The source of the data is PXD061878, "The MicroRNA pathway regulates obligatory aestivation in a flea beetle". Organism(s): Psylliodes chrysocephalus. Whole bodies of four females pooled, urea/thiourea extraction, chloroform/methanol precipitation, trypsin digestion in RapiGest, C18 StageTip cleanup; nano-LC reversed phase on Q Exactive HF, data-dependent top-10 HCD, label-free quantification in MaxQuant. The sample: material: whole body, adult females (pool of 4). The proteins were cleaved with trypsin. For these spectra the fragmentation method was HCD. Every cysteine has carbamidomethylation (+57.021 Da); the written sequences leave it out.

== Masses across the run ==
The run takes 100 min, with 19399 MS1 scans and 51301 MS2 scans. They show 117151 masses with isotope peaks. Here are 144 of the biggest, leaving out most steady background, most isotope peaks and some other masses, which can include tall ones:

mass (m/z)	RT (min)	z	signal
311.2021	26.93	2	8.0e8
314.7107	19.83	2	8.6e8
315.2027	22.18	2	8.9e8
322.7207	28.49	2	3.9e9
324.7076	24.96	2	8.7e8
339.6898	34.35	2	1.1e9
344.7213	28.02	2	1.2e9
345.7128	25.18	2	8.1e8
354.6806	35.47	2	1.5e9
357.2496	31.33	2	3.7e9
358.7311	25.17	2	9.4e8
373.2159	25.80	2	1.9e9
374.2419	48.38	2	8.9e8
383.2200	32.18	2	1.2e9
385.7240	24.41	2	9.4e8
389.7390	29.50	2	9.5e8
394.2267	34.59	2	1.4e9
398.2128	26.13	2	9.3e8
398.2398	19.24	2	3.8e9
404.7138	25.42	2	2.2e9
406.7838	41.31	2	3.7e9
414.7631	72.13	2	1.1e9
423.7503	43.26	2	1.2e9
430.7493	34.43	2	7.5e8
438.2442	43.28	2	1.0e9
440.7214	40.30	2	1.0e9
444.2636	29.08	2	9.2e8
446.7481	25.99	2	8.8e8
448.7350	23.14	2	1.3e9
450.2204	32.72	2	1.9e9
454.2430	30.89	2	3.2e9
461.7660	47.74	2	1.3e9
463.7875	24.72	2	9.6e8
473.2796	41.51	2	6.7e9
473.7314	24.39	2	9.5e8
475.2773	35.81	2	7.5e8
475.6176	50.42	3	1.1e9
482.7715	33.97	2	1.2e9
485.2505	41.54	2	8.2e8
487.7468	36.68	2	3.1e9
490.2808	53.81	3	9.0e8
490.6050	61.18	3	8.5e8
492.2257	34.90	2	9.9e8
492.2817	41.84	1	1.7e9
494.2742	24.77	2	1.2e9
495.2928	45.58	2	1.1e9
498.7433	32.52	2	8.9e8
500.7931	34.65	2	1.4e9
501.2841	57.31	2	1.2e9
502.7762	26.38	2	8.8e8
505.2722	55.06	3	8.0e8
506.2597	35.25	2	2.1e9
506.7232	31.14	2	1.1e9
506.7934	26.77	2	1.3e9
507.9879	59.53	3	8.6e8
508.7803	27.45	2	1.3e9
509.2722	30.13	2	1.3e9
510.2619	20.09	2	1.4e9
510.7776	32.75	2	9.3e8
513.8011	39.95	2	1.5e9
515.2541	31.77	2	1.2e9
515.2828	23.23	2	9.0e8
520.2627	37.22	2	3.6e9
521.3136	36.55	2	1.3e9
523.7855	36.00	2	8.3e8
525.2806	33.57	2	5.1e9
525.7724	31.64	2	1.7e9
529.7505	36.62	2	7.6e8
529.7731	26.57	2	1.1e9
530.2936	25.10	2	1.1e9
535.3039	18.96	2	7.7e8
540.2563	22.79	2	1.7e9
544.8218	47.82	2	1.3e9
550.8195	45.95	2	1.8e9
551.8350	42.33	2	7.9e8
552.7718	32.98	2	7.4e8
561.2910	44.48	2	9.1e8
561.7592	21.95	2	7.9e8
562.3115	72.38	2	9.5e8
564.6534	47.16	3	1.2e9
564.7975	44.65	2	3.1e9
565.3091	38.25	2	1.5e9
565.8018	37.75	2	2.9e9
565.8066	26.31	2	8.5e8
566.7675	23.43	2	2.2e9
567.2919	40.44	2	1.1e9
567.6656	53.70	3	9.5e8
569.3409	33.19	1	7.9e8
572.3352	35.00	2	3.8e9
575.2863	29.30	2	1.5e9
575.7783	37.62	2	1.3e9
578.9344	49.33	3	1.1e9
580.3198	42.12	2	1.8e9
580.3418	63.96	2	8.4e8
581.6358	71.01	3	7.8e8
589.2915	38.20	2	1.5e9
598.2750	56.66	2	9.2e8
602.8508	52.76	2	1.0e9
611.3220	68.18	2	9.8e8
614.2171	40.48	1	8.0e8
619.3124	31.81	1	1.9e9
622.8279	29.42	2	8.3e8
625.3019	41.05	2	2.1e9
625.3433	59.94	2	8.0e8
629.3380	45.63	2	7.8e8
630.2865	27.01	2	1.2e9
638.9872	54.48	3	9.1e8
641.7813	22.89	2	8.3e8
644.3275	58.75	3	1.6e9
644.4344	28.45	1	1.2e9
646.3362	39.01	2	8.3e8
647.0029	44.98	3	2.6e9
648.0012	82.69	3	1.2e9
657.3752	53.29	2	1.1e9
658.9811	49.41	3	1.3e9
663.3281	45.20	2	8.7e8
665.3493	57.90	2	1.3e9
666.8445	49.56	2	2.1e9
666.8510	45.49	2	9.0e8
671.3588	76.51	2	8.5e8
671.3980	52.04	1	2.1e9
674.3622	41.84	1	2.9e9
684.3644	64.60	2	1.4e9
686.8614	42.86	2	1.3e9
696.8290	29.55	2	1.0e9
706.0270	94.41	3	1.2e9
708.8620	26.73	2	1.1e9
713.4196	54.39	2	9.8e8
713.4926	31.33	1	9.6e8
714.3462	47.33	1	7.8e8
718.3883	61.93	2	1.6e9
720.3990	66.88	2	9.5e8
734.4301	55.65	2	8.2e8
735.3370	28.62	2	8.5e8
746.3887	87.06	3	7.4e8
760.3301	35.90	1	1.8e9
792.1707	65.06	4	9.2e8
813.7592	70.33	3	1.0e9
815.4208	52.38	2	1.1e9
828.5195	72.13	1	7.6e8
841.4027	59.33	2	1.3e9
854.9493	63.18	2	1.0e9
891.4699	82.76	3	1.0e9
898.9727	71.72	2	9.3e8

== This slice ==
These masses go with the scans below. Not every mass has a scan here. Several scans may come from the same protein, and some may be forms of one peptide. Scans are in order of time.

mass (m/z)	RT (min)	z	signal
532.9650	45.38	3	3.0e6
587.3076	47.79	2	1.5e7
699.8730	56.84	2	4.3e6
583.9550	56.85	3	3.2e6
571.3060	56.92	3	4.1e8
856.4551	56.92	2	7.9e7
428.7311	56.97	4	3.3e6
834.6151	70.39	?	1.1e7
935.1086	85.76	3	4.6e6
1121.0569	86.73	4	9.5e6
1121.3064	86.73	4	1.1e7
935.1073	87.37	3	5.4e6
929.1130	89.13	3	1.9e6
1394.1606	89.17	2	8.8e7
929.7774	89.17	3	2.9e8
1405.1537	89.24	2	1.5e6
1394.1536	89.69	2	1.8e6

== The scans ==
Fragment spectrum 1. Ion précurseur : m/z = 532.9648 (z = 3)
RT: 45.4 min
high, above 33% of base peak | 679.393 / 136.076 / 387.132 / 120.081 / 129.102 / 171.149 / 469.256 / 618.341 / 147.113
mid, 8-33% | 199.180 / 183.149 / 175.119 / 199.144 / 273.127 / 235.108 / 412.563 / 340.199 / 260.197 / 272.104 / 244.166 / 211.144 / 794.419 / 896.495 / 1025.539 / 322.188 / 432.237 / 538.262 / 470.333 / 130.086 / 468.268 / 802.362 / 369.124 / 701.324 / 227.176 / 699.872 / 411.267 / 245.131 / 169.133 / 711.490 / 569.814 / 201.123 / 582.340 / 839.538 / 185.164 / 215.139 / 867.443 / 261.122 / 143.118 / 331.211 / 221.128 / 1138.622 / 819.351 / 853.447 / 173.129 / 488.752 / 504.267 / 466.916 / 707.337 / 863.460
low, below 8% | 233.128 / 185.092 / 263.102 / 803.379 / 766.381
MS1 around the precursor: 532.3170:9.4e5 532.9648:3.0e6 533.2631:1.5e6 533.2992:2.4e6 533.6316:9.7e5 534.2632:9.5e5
Interpreted peaks:
mz,ion
136.08,imm. Y
171.15,a2
175.12,y1
199.14,b2
331.21,y3
412.56,y11^3
466.92,y12^3
468.27,y4
504.27,y9-H2O^2
569.81,y10^2
618.34,y11^2
699.87,y12^2
896.50,y8
1025.54,y9
1138.62,y10
Shortlist:
- VVYPLESELVHGVR, probability 99%
Protein: Uncharacterized protein (PSYICH_LOCUS1754, A0A9P0CJC7)

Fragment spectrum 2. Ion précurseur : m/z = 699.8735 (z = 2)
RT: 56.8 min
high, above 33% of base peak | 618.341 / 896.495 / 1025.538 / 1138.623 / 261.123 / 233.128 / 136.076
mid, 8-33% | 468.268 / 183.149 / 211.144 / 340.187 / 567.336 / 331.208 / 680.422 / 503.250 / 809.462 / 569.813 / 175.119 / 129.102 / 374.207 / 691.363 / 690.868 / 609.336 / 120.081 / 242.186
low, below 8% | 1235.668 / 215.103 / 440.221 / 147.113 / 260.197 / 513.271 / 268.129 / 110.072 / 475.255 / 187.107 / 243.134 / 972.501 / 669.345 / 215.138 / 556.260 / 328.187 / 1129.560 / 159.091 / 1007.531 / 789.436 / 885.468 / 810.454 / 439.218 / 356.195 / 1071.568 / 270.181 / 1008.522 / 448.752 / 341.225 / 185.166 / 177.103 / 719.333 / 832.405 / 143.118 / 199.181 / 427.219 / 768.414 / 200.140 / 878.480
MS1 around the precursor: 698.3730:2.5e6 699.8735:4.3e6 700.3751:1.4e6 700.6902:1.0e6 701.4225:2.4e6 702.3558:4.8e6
Relative to scan 1, this peptide measures about 198.14 Da lighter. Shared peaks include scan 1's y1, y3, y4, y8, y9, y10, y10^2 and y11^2.
Interpreted peaks:
mz,ion
110.07,imm. H
136.08,imm. Y
175.12,y1
183.15,internal-PL-CO
211.14,internal-PL
215.14,internal-LE-CO
233.13,a2
243.13,internal-LE
261.12,b2
331.21,y3
340.19,internal-PLE
356.20,b3-H2O
374.21,b3
427.22,internal-PLES
448.75,y8^2
468.27,y4
475.26,a4
503.25,b4
513.27,y9^2
556.26,internal-PLESE
567.34,y5
569.81,y10^2
609.34,y11-H2O^2
618.34,y11^2
669.35,internal-PLESEL
680.42,y6
690.87,precursor-H2O^2
691.36,precursor-NH3^2
809.46,y7
832.41,b7
878.48,y8-H2O
896.50,y8
1007.53,y9-H2O
1025.54,y9
1138.62,y10
1235.67,y11
Shortlist:
- YPLESELVHGVR, probability 99%
Protein: Uncharacterized protein (PSYICH_LOCUS1754, A0A9P0CJC7)

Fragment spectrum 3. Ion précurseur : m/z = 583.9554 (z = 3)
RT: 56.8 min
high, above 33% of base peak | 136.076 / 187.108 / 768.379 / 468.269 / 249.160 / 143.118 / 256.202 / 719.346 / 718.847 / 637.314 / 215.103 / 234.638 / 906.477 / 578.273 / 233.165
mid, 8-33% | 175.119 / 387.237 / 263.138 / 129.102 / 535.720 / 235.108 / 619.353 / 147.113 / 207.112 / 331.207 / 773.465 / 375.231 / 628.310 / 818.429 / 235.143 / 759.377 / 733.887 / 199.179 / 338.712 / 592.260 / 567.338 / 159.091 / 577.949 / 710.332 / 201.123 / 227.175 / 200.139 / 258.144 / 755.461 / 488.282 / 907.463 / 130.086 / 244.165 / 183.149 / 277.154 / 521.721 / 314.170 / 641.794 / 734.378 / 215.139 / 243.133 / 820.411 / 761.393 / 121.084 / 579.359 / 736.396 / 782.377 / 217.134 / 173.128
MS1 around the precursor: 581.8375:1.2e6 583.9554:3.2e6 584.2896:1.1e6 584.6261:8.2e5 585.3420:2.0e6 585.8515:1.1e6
Compared with scan 1, this peptide measures about 152.97 Da heavier. Shared peaks include scan 1's y1, y3 and y4.
Interpreted peaks:
mz,ion
136.08,imm. Y
175.12,y1
187.11,a2
215.10,b2
234.64,y4^2
314.17,b3
331.21,y3
468.27,y4
567.34,y5
577.95,precursor-H2O^3
578.27,precursor-NH3^3
628.31,y11-H2O^2
637.31,y11^2
710.33,b12^2
718.85,y12^2
719.35,y12^2 M+1
759.38,y13-H2O^2
768.38,y13^2
Shortlist:
- DVVYPLESELVHGVR with a calcium ion in place of two protons (+37.947 Da) (unlocalised), probability 90%
Protein: Uncharacterized protein (PSYICH_LOCUS1754, A0A9P0CJC7)

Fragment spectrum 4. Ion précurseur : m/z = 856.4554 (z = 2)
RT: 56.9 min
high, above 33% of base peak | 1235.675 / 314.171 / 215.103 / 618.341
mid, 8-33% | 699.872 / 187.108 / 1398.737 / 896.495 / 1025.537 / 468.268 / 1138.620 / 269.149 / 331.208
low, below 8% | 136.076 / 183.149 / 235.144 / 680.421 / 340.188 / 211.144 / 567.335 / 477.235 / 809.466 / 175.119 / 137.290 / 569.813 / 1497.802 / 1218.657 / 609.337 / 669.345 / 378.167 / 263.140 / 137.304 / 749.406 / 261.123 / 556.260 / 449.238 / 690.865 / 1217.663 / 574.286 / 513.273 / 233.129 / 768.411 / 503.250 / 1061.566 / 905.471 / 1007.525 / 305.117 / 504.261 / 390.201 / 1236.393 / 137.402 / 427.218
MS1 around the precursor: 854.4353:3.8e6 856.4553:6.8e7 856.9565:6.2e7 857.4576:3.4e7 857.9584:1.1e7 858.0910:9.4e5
Against scan 3, this peptide measures about 37.95 Da lighter. Recurring here: that scan's b2, b3, y1, y3, y4 and y5. Shifted by that mass, divided by the ion's charge: scan 3's y11^2 to 618.34, y12^2 to 699.87, y13^2 to 749.41.
Interpreted peaks:
mz,ion
136.08,imm. Y
175.12,y1
183.15,internal-PL-CO
187.11,a2
211.14,internal-PL
215.10,b2
233.13,internal-YP-CO
235.14,internal-VY-CO
261.12,internal-YP
263.14,internal-VY
314.17,b3
331.21,y3
340.19,internal-PLE
427.22,internal-PLES
449.24,a4
468.27,y4
477.24,b4
503.25,internal-YPLE
513.27,y9^2
556.26,internal-PLESE
567.34,y5
569.81,y10^2
574.29,b5
609.34,y11-H2O^2
618.34,y11^2
669.35,internal-PLESEL
680.42,y6
690.87,y12-H2O^2
699.87,y12^2
749.41,y13^2
809.47,y7
896.50,y8
1007.53,y9-H2O
1025.54,y9
1138.62,y10
1217.66,y11-H2O
1218.66,y11-NH3
1235.68,y11
1398.74,y12
1497.80,y13
Shortlist:
- DVVYPLESELVHGVR, probability 99%
Protein: Uncharacterized protein (PSYICH_LOCUS1754, A0A9P0CJC7)

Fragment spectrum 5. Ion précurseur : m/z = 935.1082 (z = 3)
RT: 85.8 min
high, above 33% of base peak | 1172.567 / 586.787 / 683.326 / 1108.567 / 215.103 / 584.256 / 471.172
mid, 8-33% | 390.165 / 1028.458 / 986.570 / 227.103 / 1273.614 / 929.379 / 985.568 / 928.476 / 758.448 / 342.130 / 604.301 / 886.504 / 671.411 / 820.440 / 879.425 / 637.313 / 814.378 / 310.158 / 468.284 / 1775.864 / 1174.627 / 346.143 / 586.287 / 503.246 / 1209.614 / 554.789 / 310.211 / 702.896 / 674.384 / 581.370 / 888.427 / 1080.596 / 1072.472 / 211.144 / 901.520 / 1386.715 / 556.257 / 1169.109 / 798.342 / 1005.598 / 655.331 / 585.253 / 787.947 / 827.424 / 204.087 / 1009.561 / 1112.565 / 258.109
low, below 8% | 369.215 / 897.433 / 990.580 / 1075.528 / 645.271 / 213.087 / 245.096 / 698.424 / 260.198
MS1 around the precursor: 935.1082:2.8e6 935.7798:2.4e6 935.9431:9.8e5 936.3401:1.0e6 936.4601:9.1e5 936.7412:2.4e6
Interpreted peaks:
mz,ion
215.10,b2
260.20,y2
310.21,internal-IVP
342.13,internal-PDE
346.14,b3
390.17,internal-PEY
471.17,internal-PDEE
554.79,y9-CH4SO^2
584.26,internal-PDEEI
586.79,y9^2
604.30,internal-PEYLT
637.31,y10^2
683.33,internal-PDEEIV
827.42,y6
879.43,y14-H2O^2
888.43,y14^2
928.48,y7
929.38,b8
1028.46,b9
1075.53,y8
1108.57,y9-CH4SO
1172.57,y9
1209.61,y10-CH4SO
1273.61,y10
1386.72,y11
1775.86,y14
Shortlist:
- DVMPDEEIVPEYLTPM[Oxidation]TFQEYLK, probability 99%
Protein: Uncharacterized protein (PSYICH_LOCUS1754, A0A9P0CJC7)

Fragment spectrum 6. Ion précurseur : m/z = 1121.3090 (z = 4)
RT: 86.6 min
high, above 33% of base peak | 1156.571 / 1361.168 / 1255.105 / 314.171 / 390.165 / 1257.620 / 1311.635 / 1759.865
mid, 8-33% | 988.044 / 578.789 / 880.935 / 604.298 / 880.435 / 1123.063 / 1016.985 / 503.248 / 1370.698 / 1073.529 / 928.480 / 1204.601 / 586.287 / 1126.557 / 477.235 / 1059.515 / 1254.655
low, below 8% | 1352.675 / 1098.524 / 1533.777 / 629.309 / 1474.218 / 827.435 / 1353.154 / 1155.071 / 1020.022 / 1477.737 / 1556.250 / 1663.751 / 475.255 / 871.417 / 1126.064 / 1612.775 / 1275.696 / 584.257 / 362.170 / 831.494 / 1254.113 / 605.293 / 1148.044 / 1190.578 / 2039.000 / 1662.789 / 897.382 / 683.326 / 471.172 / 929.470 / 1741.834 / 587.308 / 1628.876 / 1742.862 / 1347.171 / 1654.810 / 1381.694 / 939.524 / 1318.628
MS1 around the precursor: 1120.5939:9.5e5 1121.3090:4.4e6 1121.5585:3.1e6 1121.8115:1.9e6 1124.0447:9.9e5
Interpreted peaks:
mz,ion
314.17,b3
390.17,internal-PEY
471.17,internal-PDEE
475.26,internal-YLTP
477.24,b4
503.25,internal-YPLE
578.79,y9^2
584.26,internal-PDEEI
604.30,internal-PEYLT
629.31,y10^2
683.33,internal-PDEEIV
827.44,y6
871.42,y14-H2O^2
880.44,y14^2
880.94,y14^2 M+1
928.48,y7
1020.02,b18^2
1059.52,y8
1126.06,b20^2
1126.56,b20^2 M+1
1156.57,y9
1190.58,b21^2
1255.11,b22^2
1257.62,y10
1311.64,b23^2
1352.68,y11-H2O
1361.17,b24^2
1370.70,y11
1381.69,b12
1474.22,b26^2
1533.78,y12
1662.79,y13
1741.83,y14-H2O
1742.86,y14-NH3
1759.87,y14
2039.00,b18
Shortlist:
- DVVYPLESELVHGVRDVMPDEEIVPEYLTPMTFQEYLK via the M+2 peak, probability 90%
Protein: Uncharacterized protein (PSYICH_LOCUS1754, A0A9P0CJC7)

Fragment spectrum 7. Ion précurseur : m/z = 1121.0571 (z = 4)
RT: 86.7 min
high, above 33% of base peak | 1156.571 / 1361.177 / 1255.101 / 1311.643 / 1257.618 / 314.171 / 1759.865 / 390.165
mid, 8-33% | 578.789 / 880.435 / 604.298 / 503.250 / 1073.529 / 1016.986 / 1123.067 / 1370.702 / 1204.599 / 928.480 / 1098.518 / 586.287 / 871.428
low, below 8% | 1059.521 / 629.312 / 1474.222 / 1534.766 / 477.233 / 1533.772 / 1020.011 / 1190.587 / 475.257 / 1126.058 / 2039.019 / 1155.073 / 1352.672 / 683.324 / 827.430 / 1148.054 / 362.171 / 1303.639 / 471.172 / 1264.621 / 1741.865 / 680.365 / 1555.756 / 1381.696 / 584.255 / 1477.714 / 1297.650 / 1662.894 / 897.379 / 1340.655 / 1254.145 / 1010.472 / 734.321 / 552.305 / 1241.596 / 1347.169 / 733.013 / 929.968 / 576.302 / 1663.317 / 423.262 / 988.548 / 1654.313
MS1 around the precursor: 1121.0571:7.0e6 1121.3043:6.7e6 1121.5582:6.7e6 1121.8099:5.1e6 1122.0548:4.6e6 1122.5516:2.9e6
Interpreted peaks:
mz,ion
314.17,b3
390.17,internal-PEY
423.26,y3
471.17,internal-PDEE
475.26,internal-YLTP
477.23,b4
503.25,internal-YPLE
552.31,y4
578.79,y9^2
584.26,internal-PDEEI
604.30,internal-PEYLT
629.31,y10^2
680.37,y5
683.32,internal-PDEEIV
734.32,internal-PMTFQE
827.43,y6
871.43,y14-H2O^2
880.44,y14^2
928.48,y7
929.97,y15^2
1020.01,b18^2
1059.52,y8
1126.06,b20^2
1156.57,y9
1190.59,b21^2
1255.10,b22^2
1257.62,y10
1311.64,b23^2
1361.18,b24^2
1370.70,y11
1381.70,b12
1474.22,b26^2
1533.77,y12
1534.77,y12 M+1
1555.76,b27^2
1654.31,b29-NH3^2
1741.87,y14-H2O
1759.87,y14
2039.02,b18
Shortlist:
- DVVYPLESELVHGVRDVMPDEEIVPEYLTPMTFQEYLK via the M+1 peak, probability 99%
Protein: Uncharacterized protein (PSYICH_LOCUS1754, A0A9P0CJC7)

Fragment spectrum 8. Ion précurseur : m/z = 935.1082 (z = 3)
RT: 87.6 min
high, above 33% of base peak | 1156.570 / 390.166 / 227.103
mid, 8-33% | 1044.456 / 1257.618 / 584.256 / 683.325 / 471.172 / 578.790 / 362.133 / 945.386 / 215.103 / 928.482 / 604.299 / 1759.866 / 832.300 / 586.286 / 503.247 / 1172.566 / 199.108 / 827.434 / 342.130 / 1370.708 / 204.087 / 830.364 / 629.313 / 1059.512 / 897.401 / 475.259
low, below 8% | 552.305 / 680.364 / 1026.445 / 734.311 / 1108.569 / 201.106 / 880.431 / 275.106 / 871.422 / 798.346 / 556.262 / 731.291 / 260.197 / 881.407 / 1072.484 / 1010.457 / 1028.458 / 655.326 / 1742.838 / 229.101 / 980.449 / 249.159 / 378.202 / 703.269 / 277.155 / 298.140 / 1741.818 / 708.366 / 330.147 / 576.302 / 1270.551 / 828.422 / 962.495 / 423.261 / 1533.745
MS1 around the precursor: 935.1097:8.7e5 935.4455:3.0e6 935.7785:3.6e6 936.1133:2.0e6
The same precursor as scan 5, but 2 min later. A modification may sit on another residue here, which would move the fragments between the two sites. Shared peaks include that scan's b2, y2, y6 and y7.
Interpreted peaks:
mz,ion
199.11,internal-TP
201.11,internal-PM-CO
215.10,b2
227.10,internal-PE
229.10,internal-PM
249.16,internal-YL-CO
260.20,y2
277.16,internal-YL
298.14,b3-CH4SO
330.15,internal-TPM
342.13,internal-PDE
362.13,b3
378.20,internal-YLT
390.17,internal-PEY
423.26,y3
471.17,internal-PDEE
475.26,internal-YLTP
503.25,internal-PEYL
552.31,y4
578.79,y9^2
584.26,internal-PDEEI
604.30,internal-PEYLT
629.31,y10^2
680.36,y5
683.33,internal-PDEEIV
703.27,b6
827.43,y6
832.30,b7
871.42,y14-H2O^2
880.43,y14^2
928.48,y7
945.39,b8
1026.45,b9-H2O
1044.46,b9
1059.51,y8
1156.57,y9
1257.62,y10
1270.55,b11
1370.71,y11
1533.75,y12
1742.84,y14-NH3
1759.87,y14
Shortlist:
- DVM[Oxidation]PDEEIVPEYLTPMTFQEYLK, probability 99%
Protein: Uncharacterized protein (PSYICH_LOCUS1754, A0A9P0CJC7)

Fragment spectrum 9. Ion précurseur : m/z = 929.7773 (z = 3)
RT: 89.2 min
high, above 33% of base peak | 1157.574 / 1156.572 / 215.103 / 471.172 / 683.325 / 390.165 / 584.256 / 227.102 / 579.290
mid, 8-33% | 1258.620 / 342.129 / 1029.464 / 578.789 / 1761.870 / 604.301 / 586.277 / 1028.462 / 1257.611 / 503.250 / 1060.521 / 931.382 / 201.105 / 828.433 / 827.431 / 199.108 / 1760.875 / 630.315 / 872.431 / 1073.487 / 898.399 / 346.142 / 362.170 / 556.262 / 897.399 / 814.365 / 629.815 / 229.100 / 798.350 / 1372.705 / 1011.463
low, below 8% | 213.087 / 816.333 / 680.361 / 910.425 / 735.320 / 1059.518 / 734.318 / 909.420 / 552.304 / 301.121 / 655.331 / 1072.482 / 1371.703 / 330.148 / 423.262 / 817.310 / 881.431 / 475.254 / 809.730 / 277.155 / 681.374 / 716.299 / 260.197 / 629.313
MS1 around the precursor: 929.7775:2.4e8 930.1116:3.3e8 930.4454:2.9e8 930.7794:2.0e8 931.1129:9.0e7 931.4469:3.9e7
Compared with scan 5, the neutral mass is about 15.99 Da lighter. Shared peaks include scan 5's b2, b3, b9, y2 and y6. Shifted by that mass, divided by the ion's charge: scan 5's y8 to 1059.52, y9 to 1156.57, y9^2 to 578.79, y10 to 1257.61, y10^2 to 629.31.
Interpreted peaks:
mz,ion
215.10,b2
260.20,y2
330.15,internal-TPM
342.13,internal-PDE
346.14,b3
390.17,internal-PEY
423.26,y3
471.17,internal-PDEE
475.25,internal-YLTP
503.25,internal-PEYL
552.30,y4
578.79,y9^2
584.26,internal-PDEEI
604.30,internal-PEYLT
629.31,y10^2
680.36,y5
683.33,internal-PDEEIV
734.32,internal-PMTFQE
827.43,y6
828.43,y6 M+1
1028.46,b9
1059.52,y8
1156.57,y9
1257.61,y10
Shortlist:
- DVMPDEEIVPEYLTPMTFQEYLK, probability 99%
Protein: Uncharacterized protein (PSYICH_LOCUS1754, A0A9P0CJC7)

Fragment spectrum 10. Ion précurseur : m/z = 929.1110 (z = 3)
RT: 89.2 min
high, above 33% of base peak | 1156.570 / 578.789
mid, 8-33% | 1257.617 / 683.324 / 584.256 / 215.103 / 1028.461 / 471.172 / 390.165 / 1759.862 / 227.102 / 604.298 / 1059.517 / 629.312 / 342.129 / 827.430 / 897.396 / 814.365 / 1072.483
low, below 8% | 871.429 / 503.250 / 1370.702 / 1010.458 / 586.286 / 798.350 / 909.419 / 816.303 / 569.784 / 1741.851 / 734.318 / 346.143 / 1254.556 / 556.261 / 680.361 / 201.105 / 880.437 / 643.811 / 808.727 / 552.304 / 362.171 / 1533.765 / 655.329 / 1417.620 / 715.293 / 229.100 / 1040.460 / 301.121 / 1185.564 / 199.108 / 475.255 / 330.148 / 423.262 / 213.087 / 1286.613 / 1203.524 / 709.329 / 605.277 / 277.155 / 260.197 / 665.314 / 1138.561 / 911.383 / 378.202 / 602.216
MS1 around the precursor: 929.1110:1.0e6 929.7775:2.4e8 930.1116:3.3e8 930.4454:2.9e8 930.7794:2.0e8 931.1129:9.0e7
Interpreted peaks: none
Shortlist: not identified

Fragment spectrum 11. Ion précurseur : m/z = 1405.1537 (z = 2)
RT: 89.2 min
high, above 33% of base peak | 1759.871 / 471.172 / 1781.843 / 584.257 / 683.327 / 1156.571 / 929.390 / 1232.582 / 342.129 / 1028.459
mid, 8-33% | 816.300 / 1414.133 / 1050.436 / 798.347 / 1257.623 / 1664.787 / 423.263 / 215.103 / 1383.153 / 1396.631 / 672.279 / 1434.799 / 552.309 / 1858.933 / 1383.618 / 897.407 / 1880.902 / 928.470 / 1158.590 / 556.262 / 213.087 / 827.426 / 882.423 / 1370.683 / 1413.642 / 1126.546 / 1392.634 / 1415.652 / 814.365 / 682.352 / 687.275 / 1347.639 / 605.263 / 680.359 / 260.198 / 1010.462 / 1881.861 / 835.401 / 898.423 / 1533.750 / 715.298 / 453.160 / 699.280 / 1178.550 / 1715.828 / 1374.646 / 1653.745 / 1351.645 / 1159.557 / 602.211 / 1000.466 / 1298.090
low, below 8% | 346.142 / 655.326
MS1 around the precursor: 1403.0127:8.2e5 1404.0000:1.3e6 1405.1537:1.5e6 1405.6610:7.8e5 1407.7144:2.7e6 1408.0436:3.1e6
Interpreted peaks: none
Shortlist: not identified

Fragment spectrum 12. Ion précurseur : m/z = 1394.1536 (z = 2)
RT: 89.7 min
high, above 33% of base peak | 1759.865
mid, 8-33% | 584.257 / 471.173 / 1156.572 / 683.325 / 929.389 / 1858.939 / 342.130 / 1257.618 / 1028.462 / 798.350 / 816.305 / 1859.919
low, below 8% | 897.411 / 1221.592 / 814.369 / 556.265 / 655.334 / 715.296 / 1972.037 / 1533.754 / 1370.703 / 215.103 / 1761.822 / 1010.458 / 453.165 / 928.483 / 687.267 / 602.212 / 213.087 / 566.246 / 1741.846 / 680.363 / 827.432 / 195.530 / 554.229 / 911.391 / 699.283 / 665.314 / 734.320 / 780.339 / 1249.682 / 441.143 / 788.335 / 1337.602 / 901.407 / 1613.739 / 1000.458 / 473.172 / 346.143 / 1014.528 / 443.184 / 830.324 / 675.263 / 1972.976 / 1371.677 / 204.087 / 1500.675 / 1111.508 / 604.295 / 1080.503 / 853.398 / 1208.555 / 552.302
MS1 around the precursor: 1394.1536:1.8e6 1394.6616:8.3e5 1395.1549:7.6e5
Same neutral mass as scan 9, at another charge and at about the same time. Recurring here: scan 9's b2, b3, b9, y4, y5, y6, y9 and y10.
Interpreted peaks:
mz,ion
213.09,internal-PD
215.10,b2
342.13,internal-PDE
346.14,b3
471.17,internal-PDEE
473.17,internal-MPDE
552.30,y4
584.26,internal-PDEEI
604.30,internal-PEYLT
680.36,y5
683.33,internal-PDEEIV
687.27,b6
734.32,internal-PMTFQE
816.31,b7
827.43,y6
911.39,b8-H2O
928.48,y7
929.39,b8
1010.46,b9-H2O
1028.46,b9
1156.57,y9
1221.59,y20^2
1257.62,y10
1370.70,y11
1533.75,y12
1613.74,b14-H2O
1741.85,y14-H2O
1759.87,y14
1858.94,y15
1972.04,y16
Shortlist:
- DVMPDEEIVPEYLTPMTFQEYLK, probability 90%
Protein: Uncharacterized protein (PSYICH_LOCUS1754, A0A9P0CJC7)

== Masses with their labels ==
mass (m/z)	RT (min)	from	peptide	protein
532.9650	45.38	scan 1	VVYPLESELVHGVR	Uncharacterized protein (A0A9P0CJC7)
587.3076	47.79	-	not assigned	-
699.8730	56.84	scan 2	YPLESELVHGVR	Uncharacterized protein (A0A9P0CJC7)
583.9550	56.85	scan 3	DVVYPLESELVHGVR with a calcium ion in place of two protons (+37.947 Da); the site is not settled	Uncharacterized protein (A0A9P0CJC7)
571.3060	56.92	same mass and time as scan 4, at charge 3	DVVYPLESELVHGVR	Uncharacterized protein (A0A9P0CJC7)
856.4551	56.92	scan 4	DVVYPLESELVHGVR	Uncharacterized protein (A0A9P0CJC7)
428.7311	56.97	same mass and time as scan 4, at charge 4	DVVYPLESELVHGVR	Uncharacterized protein (A0A9P0CJC7)
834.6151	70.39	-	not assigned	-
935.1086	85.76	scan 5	DVMPDEEIVPEYLTPM[Oxidation]TFQEYLK	Uncharacterized protein (A0A9P0CJC7)
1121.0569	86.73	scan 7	DVVYPLESELVHGVRDVMPDEEIVPEYLTPMTFQEYLK via the M+1 peak	Uncharacterized protein (A0A9P0CJC7)
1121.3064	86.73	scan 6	DVVYPLESELVHGVRDVMPDEEIVPEYLTPMTFQEYLK via the M+2 peak	Uncharacterized protein (A0A9P0CJC7)
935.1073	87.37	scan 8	DVM[Oxidation]PDEEIVPEYLTPMTFQEYLK	Uncharacterized protein (A0A9P0CJC7)
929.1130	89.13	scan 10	not assigned	-
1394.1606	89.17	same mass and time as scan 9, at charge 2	DVMPDEEIVPEYLTPMTFQEYLK	Uncharacterized protein (A0A9P0CJC7)
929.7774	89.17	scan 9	DVMPDEEIVPEYLTPMTFQEYLK	Uncharacterized protein (A0A9P0CJC7)
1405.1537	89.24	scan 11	not assigned	-
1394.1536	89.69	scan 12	DVMPDEEIVPEYLTPMTFQEYLK	Uncharacterized protein (A0A9P0CJC7)

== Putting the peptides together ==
- Scans 1, 2, 3, 4, 5, 6, 7, 8, 9 and 12: 5 peptides of Uncharacterized protein (PSYICH_LOCUS1754, A0A9P0CJC7). These scans cover residues 185-222 of its 466 residues.